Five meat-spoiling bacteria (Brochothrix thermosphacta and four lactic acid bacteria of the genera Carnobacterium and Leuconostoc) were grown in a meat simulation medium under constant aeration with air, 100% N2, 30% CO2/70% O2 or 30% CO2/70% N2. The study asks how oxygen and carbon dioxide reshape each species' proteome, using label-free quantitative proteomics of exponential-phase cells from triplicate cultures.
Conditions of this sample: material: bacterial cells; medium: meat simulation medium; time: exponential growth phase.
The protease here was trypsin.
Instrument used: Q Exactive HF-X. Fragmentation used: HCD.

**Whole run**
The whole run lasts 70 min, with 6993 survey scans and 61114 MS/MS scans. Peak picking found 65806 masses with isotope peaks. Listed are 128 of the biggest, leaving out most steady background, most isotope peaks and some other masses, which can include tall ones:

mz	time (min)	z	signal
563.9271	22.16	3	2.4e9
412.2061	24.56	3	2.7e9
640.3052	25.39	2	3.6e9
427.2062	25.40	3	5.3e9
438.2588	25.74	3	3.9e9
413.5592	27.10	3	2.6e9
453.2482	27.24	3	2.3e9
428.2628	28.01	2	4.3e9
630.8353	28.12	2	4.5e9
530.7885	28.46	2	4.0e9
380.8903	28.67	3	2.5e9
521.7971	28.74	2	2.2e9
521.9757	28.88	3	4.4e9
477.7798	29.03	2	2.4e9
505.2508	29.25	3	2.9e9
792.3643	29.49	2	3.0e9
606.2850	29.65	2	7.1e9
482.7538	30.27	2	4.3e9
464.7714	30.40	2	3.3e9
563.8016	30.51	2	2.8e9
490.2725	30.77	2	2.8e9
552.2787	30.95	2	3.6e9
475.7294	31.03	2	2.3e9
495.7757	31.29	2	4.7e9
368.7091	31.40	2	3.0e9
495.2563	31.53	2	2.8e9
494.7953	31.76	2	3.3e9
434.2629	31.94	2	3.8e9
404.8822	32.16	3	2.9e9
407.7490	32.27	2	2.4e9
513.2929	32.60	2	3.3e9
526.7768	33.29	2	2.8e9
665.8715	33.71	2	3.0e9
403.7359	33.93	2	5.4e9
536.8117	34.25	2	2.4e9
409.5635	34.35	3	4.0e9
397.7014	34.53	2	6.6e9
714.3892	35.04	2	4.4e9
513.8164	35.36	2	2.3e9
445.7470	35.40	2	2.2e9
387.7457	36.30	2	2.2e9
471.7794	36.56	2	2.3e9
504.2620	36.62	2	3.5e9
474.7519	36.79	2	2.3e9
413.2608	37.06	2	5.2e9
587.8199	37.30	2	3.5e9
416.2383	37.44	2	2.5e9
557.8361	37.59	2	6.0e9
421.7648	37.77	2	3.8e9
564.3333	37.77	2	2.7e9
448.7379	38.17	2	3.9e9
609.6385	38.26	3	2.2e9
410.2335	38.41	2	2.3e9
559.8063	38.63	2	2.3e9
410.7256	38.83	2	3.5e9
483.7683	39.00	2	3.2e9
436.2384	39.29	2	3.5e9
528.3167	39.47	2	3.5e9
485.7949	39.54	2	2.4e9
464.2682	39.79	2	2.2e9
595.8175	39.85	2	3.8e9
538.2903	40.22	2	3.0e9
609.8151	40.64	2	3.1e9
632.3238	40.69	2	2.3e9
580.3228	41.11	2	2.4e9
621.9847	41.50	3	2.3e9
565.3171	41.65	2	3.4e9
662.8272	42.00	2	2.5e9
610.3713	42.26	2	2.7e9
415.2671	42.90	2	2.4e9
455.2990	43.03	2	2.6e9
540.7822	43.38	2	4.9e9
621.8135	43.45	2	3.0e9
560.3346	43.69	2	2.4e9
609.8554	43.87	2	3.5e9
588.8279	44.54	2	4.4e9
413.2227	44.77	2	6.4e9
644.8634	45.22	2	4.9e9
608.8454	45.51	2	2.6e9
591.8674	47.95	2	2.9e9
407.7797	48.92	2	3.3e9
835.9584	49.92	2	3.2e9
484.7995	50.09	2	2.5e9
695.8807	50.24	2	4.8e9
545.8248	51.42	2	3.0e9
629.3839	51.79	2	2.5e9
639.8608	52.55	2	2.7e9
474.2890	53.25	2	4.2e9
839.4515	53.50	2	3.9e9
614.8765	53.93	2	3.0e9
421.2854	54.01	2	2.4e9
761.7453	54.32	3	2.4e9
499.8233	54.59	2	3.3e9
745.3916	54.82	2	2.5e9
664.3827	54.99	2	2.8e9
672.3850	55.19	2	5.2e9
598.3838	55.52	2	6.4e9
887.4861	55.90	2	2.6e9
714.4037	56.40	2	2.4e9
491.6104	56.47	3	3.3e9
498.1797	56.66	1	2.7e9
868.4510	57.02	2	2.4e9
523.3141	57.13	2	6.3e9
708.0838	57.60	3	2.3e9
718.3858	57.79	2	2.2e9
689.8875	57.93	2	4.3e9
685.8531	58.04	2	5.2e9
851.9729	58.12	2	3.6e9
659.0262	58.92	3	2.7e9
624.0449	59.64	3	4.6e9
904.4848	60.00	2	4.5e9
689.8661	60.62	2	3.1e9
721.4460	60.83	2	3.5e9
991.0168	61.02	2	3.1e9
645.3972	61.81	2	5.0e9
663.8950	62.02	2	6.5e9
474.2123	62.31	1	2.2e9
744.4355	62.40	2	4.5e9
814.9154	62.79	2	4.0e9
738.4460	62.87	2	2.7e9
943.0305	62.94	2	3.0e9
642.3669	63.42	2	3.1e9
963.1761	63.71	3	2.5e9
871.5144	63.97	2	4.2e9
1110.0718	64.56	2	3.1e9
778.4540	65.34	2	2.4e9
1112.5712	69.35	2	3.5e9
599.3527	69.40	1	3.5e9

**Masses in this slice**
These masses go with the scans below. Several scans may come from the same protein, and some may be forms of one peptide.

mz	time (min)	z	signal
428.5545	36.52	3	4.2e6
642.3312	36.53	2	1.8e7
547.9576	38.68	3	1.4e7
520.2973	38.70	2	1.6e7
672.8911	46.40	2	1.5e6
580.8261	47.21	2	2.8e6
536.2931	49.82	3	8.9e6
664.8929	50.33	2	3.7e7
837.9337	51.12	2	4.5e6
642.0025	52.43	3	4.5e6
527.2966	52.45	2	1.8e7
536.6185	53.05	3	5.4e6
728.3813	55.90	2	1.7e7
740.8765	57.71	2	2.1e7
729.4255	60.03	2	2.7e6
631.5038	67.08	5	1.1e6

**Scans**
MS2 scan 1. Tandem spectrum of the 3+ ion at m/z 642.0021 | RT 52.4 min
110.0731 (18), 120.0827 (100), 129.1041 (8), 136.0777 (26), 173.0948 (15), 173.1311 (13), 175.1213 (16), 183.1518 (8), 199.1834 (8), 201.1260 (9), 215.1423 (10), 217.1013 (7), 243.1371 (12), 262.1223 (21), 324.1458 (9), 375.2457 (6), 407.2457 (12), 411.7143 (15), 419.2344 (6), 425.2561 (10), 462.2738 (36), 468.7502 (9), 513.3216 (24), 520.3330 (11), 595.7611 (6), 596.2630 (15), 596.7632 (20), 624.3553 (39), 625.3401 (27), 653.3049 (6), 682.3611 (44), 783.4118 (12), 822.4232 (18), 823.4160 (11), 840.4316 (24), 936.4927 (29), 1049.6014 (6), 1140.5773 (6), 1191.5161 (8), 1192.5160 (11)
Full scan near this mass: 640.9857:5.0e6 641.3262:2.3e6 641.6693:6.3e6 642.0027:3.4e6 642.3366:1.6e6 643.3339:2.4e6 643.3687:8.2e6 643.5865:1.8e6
Peak annotations:
m/z 175.1213: y1 +R
m/z 462.2738: y4 +SSL
m/z 625.3401: y5 +Y
m/z 682.3611: y6 +G
m/z 783.4118: y7 +T
m/z 840.4316: y8 +G
m/z 407.2457: b4
m/z 520.3330: b5 +L
m/z 936.4927: b9
m/z 468.7502: b9(2+)
m/z 1140.5773: b11 +FG
m/z 822.4232: y8-18
m/z 411.7143: y8-18(2+)
m/z 173.1311: LS-28 internal
m/z 201.1260: LS internal
m/z 110.0731: H immonium
m/z 120.0827: F immonium
m/z 136.0777: Y immonium
Proposed peptide: LGVHLSVDDFGTGYSSLR picked at isotope +1
ID confidence: secure

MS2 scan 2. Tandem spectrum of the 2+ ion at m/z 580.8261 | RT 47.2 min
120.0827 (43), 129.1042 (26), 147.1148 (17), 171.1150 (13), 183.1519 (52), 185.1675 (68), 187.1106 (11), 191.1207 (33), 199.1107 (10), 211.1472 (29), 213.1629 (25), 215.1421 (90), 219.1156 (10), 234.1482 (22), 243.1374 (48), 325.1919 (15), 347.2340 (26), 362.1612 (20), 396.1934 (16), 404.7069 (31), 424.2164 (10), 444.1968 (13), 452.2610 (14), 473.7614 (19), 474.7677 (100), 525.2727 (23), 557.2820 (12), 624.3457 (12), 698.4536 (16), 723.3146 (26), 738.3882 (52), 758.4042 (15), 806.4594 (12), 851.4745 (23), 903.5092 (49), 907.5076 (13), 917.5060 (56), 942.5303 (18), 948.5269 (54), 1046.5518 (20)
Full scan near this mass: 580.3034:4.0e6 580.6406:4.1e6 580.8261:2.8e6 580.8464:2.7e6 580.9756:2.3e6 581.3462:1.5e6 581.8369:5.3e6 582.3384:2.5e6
Peak annotations:
m/z 147.1148: y1 +K
m/z 234.1482: y2 +S
m/z 347.2340: y3 +L
m/z 917.5060: y9
m/z 1046.5518: y10 +E
m/z 243.1374: b2 +IE
m/z 129.1042: y1-18
m/z 215.1421: a2
Proposed peptide: IEGGDELVLSK picked at isotope +1
ID confidence: probable
Another precursor seems to contribute: VLPLNVTGYGK (2+), giving b2 213.1629, y5 525.2727, y6 624.3457, y7 738.3882, y8 851.4745, y9 948.5269

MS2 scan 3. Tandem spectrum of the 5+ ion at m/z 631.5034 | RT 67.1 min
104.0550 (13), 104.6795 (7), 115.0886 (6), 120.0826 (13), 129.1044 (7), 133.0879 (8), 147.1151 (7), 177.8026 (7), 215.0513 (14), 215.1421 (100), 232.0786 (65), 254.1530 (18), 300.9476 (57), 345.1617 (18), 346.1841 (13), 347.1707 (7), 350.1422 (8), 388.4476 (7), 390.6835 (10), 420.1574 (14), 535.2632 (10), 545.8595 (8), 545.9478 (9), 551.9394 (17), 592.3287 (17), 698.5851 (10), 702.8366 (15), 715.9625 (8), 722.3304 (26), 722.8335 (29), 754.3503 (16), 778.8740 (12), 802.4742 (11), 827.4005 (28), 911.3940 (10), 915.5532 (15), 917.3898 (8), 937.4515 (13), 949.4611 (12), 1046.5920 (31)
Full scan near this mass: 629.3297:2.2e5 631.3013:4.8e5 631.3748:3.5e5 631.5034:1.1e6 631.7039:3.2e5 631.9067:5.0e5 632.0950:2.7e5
Peak annotations: none
Proposed peptide: unassigned

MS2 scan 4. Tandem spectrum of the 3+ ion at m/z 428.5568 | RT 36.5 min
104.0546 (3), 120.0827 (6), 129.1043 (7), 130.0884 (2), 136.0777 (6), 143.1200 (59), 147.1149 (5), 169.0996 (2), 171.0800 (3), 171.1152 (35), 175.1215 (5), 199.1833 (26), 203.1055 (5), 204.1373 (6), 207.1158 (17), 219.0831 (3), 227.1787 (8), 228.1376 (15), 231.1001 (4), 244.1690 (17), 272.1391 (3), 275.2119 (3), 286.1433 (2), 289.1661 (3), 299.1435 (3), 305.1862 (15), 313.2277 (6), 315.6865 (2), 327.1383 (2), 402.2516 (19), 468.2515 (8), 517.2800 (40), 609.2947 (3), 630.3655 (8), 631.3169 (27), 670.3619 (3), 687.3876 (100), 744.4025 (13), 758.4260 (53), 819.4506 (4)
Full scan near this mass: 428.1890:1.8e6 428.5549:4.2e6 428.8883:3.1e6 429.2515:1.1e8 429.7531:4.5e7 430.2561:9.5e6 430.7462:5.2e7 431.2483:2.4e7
Peak annotations:
m/z 147.1149: y1 +K
m/z 275.2119: y2 +K
m/z 819.4506: y7
m/z 130.0884: y1-17
m/z 207.1158: a2
m/z 104.0546: M immonium
m/z 120.0827: F immonium
Proposed peptide: SFTEAMNIDKK
ID confidence: probable

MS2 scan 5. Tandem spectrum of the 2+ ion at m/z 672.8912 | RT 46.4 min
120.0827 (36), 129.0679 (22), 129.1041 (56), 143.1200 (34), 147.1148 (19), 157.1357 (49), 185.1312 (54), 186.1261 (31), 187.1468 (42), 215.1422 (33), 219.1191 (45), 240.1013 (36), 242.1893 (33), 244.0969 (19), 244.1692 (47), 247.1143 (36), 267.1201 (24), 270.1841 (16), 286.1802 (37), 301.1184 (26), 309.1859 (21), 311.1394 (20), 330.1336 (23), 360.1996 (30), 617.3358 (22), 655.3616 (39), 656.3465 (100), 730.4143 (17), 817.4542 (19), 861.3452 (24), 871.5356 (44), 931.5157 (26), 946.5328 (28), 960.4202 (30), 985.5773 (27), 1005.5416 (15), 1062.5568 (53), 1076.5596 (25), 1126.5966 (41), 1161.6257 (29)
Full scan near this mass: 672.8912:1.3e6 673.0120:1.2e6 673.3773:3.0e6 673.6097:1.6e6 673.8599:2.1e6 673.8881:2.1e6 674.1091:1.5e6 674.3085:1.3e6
Peak annotations:
m/z 147.1148: y1 +K
m/z 871.5356: y9
m/z 985.5773: y10 +N
m/z 247.1143: b2 +M(+15.99)V
m/z 360.1996: b3 +L
m/z 129.1041: y1-18
m/z 219.1191: a2
Proposed peptide: M(+15.99)VLNPTASIGVVK
ID confidence: probable
Another precursor seems to contribute: AIVGSTSLAEIER (2+), giving b2 185.1312, y5 617.3358, y6 730.4143, y7 817.4542, y10 1062.5568, y11 1161.6257

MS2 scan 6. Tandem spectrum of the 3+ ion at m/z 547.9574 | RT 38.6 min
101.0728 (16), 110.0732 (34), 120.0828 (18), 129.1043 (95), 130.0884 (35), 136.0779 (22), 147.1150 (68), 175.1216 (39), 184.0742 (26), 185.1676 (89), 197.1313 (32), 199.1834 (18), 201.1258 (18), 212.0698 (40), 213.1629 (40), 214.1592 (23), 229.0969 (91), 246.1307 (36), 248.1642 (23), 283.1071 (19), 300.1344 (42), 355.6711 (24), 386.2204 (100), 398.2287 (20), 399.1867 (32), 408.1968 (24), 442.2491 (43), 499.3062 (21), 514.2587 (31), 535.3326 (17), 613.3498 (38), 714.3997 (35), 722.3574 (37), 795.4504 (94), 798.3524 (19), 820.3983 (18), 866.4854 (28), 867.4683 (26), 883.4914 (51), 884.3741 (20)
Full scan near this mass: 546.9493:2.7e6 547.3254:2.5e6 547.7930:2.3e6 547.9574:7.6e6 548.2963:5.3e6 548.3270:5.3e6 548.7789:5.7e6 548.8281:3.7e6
Peak annotations:
m/z 175.1216: y1 +R
m/z 386.2204: y3 +PN
m/z 499.3062: y4 +L
m/z 613.3498: y5 +N
m/z 714.3997: y6 +T
m/z 408.1968: b7(2+)
m/z 355.6711: b6-18(2+)
m/z 798.3524: b7-17
m/z 399.1867: b7-18(2+)
m/z 101.0728: a1
m/z 214.1592: a2
m/z 110.0732: H immonium
m/z 136.0779: Y immonium
Proposed peptide: QIAYHDSLTNLPNR
ID confidence: probable
Another precursor seems to contribute: NNAPYFIQK (2+), giving y1 147.1150, b2 229.0969, b3 300.1344, y4 535.3326, y6 795.4504, y7 866.4854

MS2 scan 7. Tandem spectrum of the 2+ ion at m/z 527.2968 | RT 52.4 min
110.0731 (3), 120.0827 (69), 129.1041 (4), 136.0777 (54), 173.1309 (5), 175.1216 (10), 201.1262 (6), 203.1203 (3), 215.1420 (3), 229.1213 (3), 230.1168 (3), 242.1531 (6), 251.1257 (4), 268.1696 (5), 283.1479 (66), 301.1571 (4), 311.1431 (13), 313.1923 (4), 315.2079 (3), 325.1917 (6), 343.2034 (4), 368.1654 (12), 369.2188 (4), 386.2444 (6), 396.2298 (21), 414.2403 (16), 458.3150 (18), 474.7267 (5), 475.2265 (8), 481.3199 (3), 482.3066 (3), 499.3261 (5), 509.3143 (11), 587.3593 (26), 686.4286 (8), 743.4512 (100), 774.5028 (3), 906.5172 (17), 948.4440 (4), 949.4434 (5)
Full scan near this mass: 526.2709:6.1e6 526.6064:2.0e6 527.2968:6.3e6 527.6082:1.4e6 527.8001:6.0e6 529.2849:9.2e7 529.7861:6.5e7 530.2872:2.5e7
Peak annotations:
m/z 175.1216: y1 +R
m/z 458.3150: y4 +GLI
m/z 587.3593: y5 +E
m/z 686.4286: y6 +V
m/z 743.4512: y7 +G
m/z 906.5172: y8 +Y
m/z 311.1431: b2 +FY
m/z 368.1654: b3 +G
m/z 283.1479: a2
m/z 201.1262: VE-28 internal
m/z 229.1213: VE internal
m/z 120.0827: F immonium
m/z 136.0777: Y immonium
Proposed peptide: FYGVEGLIR
ID confidence: secure

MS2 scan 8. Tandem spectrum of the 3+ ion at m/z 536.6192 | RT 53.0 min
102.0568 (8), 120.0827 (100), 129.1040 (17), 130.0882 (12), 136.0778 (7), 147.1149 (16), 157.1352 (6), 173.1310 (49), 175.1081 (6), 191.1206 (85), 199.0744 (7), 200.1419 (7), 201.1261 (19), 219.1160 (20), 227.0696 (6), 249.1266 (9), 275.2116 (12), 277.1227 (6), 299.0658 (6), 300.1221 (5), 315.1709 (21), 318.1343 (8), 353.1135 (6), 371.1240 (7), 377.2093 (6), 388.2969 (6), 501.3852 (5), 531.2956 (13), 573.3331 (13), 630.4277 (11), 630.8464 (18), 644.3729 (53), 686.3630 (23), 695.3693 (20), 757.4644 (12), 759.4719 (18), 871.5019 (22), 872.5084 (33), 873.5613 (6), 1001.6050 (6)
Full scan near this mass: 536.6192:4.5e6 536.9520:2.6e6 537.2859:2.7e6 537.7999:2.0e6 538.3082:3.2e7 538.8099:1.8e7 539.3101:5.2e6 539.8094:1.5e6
Peak annotations:
m/z 147.1149: y1 +K
m/z 275.2116: y2 +K
m/z 388.2969: y3 +L
m/z 501.3852: y4 +L
m/z 630.4277: y5 +E
m/z 759.4719: y6 +E
m/z 1001.6050: y8 +EL
m/z 573.3331: y10(2+) +GS
m/z 630.8464: y11(2+) +D
m/z 695.3693: y12(2+) +E
m/z 219.1160: b2 +AF
m/z 129.1040: y1-18
m/z 130.0882: y1-17
m/z 686.3630: y12-18(2+)
m/z 191.1206: a2
m/z 249.1266: FE-28 internal
m/z 277.1227: FE internal
m/z 102.0568: E immonium
m/z 120.0827: F immonium
Proposed peptide: AFEDGSELEELLKK
ID confidence: secure

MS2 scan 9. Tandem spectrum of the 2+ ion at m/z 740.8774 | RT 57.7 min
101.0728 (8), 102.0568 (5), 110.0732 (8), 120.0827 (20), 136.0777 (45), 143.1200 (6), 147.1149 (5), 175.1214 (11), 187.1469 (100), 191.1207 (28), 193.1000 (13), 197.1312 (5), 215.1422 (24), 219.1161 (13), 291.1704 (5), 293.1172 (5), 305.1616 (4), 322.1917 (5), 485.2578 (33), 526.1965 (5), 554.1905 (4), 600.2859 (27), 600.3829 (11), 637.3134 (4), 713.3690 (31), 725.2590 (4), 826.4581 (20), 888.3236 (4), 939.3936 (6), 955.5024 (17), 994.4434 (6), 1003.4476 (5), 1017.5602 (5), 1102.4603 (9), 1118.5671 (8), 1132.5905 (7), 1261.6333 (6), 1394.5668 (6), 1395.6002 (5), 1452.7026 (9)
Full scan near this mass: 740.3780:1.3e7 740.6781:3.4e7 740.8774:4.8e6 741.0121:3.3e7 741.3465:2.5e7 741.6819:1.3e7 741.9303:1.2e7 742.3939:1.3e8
Peak annotations:
m/z 147.1149: y1 +K
m/z 1017.5602: y9
m/z 1132.5905: y10 +D
m/z 1261.6333: y11 +E
m/z 219.1161: b2 +AF
m/z 191.1207: a2
m/z 102.0568: E immonium
m/z 120.0827: F immonium
Proposed peptide: AFEDGSELEELLK picked at isotope +1
ID confidence: probable

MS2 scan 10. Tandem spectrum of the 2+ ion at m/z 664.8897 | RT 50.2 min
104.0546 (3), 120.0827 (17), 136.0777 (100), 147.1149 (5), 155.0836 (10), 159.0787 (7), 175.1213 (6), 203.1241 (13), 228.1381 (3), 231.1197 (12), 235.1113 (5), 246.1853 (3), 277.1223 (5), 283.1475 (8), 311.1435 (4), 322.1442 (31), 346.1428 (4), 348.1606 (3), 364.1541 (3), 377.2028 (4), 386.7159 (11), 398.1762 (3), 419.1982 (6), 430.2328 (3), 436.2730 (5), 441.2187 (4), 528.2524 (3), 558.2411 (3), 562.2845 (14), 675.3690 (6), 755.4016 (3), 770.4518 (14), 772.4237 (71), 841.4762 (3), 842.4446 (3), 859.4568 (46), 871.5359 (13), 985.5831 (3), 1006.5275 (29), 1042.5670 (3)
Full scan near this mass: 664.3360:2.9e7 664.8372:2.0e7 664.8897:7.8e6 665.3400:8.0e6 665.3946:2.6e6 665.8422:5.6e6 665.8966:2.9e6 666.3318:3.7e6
Compared with scan 5, the neutral mass is about 16.00 Da lighter. Recurring here: scan 5's y1, y9 and y10.
Peak annotations:
m/z 147.1149: y1 +K
m/z 246.1853: y2 +V
m/z 871.5359: y9
m/z 436.2730: y9(2+)
m/z 985.5831: y10 +N
m/z 231.1197: b2 +MV
m/z 441.2187: b4-17
m/z 203.1241: a2
m/z 104.0546: M immonium
Proposed peptide: MVLNPTASIGVVK
ID confidence: probable

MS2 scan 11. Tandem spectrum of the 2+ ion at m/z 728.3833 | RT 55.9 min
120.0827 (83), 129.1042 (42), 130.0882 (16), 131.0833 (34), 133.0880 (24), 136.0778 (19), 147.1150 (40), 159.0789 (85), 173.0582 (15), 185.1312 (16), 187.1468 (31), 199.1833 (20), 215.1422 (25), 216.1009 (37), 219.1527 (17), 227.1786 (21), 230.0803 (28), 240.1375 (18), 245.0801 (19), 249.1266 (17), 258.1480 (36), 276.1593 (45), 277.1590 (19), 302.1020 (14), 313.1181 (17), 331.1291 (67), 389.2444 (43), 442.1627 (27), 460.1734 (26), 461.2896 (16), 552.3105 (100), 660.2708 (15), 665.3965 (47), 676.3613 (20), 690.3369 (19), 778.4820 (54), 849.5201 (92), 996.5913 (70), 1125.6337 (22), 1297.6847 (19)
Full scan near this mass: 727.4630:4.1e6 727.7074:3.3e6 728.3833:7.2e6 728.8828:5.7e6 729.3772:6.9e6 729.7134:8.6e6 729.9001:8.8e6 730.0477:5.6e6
Peak annotations:
m/z 147.1150: y1 +K
m/z 276.1593: y2 +E
m/z 389.2444: y3 +I
m/z 552.3105: y4 +Y
m/z 665.3965: y5 +I
m/z 778.4820: y6 +L
m/z 849.5201: y7 +A
m/z 996.5913: y8 +F
m/z 1125.6337: y9 +E
m/z 1297.6847: y11 +GD
m/z 159.0789: b2 +TG
m/z 216.1009: b3 +G
m/z 331.1291: b4 +D
m/z 460.1734: b5 +E
m/z 129.1042: y1-18
m/z 130.0882: y1-17
m/z 258.1480: y2-18
m/z 313.1181: b4-18
m/z 442.1627: b5-18
m/z 660.2708: b7-18
m/z 131.0833: a2
m/z 173.0582: GD internal
m/z 185.1312: AL internal
m/z 199.1833: LI-28 internal
m/z 227.1786: LI internal
m/z 230.0803: GGD internal
m/z 245.0801: DE internal
m/z 277.1590: IY internal
m/z 302.1020: GDE internal
m/z 120.0827: F immonium
m/z 136.0778: Y immonium
Proposed peptide: TGGDEFALIYIEK
ID confidence: secure

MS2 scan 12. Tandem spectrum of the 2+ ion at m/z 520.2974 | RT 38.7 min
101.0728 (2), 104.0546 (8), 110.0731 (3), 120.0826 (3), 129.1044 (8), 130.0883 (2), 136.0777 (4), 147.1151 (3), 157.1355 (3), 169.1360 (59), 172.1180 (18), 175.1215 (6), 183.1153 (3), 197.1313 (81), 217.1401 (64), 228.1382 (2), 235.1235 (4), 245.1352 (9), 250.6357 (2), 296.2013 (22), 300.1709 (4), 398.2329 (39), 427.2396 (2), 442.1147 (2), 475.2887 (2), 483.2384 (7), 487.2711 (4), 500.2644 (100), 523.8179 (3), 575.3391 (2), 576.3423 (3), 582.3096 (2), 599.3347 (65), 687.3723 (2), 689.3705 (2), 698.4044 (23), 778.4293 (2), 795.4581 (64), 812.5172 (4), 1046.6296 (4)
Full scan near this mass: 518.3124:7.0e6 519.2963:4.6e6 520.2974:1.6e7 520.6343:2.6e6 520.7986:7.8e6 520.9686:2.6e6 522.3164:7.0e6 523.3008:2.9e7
Peak annotations:
m/z 175.1215: y1 +R
m/z 500.2644: y4 +PNN
m/z 250.6357: y4(2+)
m/z 599.3347: y5 +V
m/z 300.1709: y5(2+)
m/z 698.4044: y6 +V
m/z 795.4581: y7 +P
m/z 398.2329: y7(2+)
m/z 245.1352: b2 +MI
m/z 483.2384: y4-17
m/z 582.3096: y5-17
m/z 778.4293: y7-17
m/z 217.1401: a2
m/z 169.1360: PV-28 internal
m/z 197.1313: PV internal
m/z 296.2013: PVV internal
m/z 104.0546: M immonium
Proposed peptide: MIPVVPNNR
ID confidence: secure

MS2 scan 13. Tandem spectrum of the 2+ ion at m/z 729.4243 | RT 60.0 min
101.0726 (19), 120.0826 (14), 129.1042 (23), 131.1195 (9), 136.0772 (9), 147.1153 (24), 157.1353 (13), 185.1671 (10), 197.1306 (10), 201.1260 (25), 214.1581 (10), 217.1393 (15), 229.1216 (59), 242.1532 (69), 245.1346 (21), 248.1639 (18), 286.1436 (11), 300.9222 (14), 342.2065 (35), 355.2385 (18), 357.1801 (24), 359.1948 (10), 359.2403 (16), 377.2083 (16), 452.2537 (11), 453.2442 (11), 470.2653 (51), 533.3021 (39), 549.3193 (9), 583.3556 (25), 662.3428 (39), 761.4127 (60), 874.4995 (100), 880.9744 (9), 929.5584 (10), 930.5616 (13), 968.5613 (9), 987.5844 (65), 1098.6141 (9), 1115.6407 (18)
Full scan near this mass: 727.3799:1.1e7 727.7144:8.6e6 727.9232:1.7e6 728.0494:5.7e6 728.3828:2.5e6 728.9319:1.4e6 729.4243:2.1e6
Peak annotations:
m/z 147.1153: y1 +K
m/z 248.1639: y2 +T
m/z 377.2083: y3 +E
m/z 533.3021: y5 +GV
m/z 662.3428: y6 +E
m/z 761.4127: y7 +V
m/z 874.4995: y8 +I
m/z 987.5844: y9 +I
m/z 1115.6407: y10 +Q
m/z 229.1216: b2 +LD
m/z 342.2065: b3 +L
m/z 470.2653: b4 +Q
m/z 583.3556: b5 +I
m/z 129.1042: y1-18
m/z 359.1948: y3-18
m/z 1098.6141: y10-17
m/z 549.3193: y10-18(2+)
m/z 452.2537: b4-18
m/z 453.2442: b4-17
m/z 201.1260: a2
m/z 214.1581: LQ-28 internal
m/z 242.1532: LQ internal
m/z 286.1436: VEG internal
m/z 355.2385: LQI internal
m/z 357.1801: DLQ internal
m/z 101.0726: Q immonium
Proposed peptide: LDLQIIVEGVETK picked at isotope +1
ID confidence: secure

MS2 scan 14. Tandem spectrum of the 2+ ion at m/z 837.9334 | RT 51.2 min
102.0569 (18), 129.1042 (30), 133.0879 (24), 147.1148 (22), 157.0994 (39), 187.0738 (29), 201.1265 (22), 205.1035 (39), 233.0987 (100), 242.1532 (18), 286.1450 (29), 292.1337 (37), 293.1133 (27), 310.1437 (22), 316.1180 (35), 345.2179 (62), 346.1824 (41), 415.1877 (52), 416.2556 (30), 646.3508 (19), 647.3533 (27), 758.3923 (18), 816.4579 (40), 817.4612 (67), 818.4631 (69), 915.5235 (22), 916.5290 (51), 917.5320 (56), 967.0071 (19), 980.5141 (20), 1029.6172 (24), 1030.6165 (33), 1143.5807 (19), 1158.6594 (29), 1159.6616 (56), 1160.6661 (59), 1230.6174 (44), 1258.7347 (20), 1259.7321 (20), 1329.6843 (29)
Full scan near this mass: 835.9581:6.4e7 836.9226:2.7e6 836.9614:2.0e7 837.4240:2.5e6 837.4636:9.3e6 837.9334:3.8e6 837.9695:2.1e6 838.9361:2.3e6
Peak annotations:
m/z 147.1148: y1 +K
m/z 980.5141: y8
m/z 1143.5807: y9 +Y
m/z 1230.6174: y10 +S
m/z 1329.6843: y11 +V
m/z 233.0987: b2 +TM
m/z 346.1824: b3 +I
m/z 129.1042: y1-18
m/z 205.1035: a2
Proposed peptide: TMIVSYSDYQVQLK
ID confidence: probable

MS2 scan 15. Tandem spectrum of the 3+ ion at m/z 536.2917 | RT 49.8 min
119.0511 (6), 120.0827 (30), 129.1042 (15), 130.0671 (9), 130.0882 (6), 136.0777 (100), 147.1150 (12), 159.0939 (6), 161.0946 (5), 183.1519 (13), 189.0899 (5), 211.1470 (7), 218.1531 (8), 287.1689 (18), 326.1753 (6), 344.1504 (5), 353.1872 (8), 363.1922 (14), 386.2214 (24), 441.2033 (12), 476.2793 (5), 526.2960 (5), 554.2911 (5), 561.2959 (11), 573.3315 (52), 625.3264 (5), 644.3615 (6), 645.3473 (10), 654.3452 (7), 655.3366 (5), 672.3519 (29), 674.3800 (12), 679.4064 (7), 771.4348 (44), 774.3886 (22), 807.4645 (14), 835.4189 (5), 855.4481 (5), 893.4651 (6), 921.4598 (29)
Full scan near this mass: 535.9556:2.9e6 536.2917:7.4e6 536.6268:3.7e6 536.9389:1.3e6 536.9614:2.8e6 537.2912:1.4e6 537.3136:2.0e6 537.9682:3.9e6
Peak annotations:
m/z 147.1150: y1 +K
m/z 363.1922: y3 +SE
m/z 476.2793: y4 +L
m/z 573.3315: y5 +P
m/z 287.1689: y5(2+)
m/z 645.3473: b5
m/z 774.3886: b6 +E
m/z 921.4598: b7 +F
m/z 129.1042: y1-18
m/z 130.0882: y1-17
m/z 893.4651: a7
m/z 183.1519: IP-28 internal
m/z 211.1470: IP internal
m/z 120.0827: F immonium
m/z 136.0777: Y immonium
Proposed peptide: LRYPDEFIPLSEK
ID confidence: probable

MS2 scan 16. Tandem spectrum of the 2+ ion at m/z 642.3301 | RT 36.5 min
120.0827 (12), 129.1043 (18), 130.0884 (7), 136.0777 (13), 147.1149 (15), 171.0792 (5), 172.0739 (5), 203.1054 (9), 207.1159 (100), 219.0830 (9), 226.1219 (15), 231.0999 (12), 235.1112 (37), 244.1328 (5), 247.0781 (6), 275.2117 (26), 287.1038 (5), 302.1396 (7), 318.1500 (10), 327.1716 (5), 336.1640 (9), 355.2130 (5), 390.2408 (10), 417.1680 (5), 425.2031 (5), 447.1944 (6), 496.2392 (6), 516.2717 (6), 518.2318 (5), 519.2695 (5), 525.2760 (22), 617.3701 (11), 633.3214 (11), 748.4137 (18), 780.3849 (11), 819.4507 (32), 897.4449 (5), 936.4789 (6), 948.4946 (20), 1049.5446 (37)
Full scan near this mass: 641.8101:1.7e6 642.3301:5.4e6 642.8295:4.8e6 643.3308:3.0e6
Same neutral mass as scan 4, in a different charge state and at about the same time. Recurring here: scan 4's y1, y2 and y7.
Peak annotations:
m/z 147.1149: y1 +K
m/z 275.2117: y2 +K
m/z 390.2408: y3 +D
m/z 617.3701: y5 +NI
m/z 748.4137: y6 +M
m/z 819.4507: y7 +A
m/z 948.4946: y8 +E
m/z 1049.5446: y9 +T
m/z 525.2760: y9(2+)
m/z 235.1112: b2 +SF
m/z 336.1640: b3 +T
m/z 129.1043: y1-18
m/z 130.0884: y1-17
m/z 516.2717: y9-18(2+)
m/z 318.1500: b3-18
m/z 447.1944: b4-18
m/z 518.2318: b5-18
m/z 207.1159: a2
m/z 633.3214: precursor-18(2+)
m/z 203.1054: TE-28 internal
m/z 231.0999: TE internal
m/z 244.1328: DK internal
m/z 302.1396: TEA internal
m/z 120.0827: F immonium
Proposed peptide: SFTEAMNIDKK
ID confidence: secure

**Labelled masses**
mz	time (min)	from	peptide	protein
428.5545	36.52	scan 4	SFTEAMNIDKK	Uncharacterized protein (A0A2R8A464)
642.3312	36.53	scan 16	SFTEAMNIDKK	Uncharacterized protein (A0A2R8A464)
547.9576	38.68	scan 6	QIAYHDSLTNLPNR	Uncharacterized protein (A0A2R8A464)
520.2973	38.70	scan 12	MIPVVPNNR	Uncharacterized protein (A0A2R8A464)
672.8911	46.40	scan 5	M(+15.99)VLNPTASIGVVK	Uncharacterized protein (A0A2R8A464)
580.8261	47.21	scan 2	IEGGDELVLSK picked at isotope +1	arcA
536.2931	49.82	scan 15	LRYPDEFIPLSEK	Uncharacterized protein (A0A2R8A464)
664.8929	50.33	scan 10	MVLNPTASIGVVK	Uncharacterized protein (A0A2R8A464)
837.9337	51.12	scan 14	TMIVSYSDYQVQLK	Uncharacterized protein (A0A2R8A464)
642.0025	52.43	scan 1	LGVHLSVDDFGTGYSSLR picked at isotope +1	Uncharacterized protein (A0A2R8A464)
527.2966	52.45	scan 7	FYGVEGLIR	Uncharacterized protein (A0A2R8A464)
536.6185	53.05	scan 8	AFEDGSELEELLKK	Uncharacterized protein (A0A2R8A464)
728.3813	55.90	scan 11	TGGDEFALIYIEK	Uncharacterized protein (A0A2R8A464)
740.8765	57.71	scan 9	AFEDGSELEELLK picked at isotope +1	Uncharacterized protein (A0A2R8A464)
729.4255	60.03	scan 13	LDLQIIVEGVETK picked at isotope +1	Uncharacterized protein (A0A2R8A464)
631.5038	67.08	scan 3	not assigned	-

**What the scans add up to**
- Scans 1, 4, 5, 6, 7, 8, 9, 10, 11, 12, 13, 14, 15 and 16: 12 peptides of Uncharacterized protein (CKN69_04565, A0A2R8A464). These scans cover residues 337-345, 369-382, 454-466, 491-517, 535-548, 581-589, 598-610, 699-716, 731-741 and 756-768 of its 803 residues.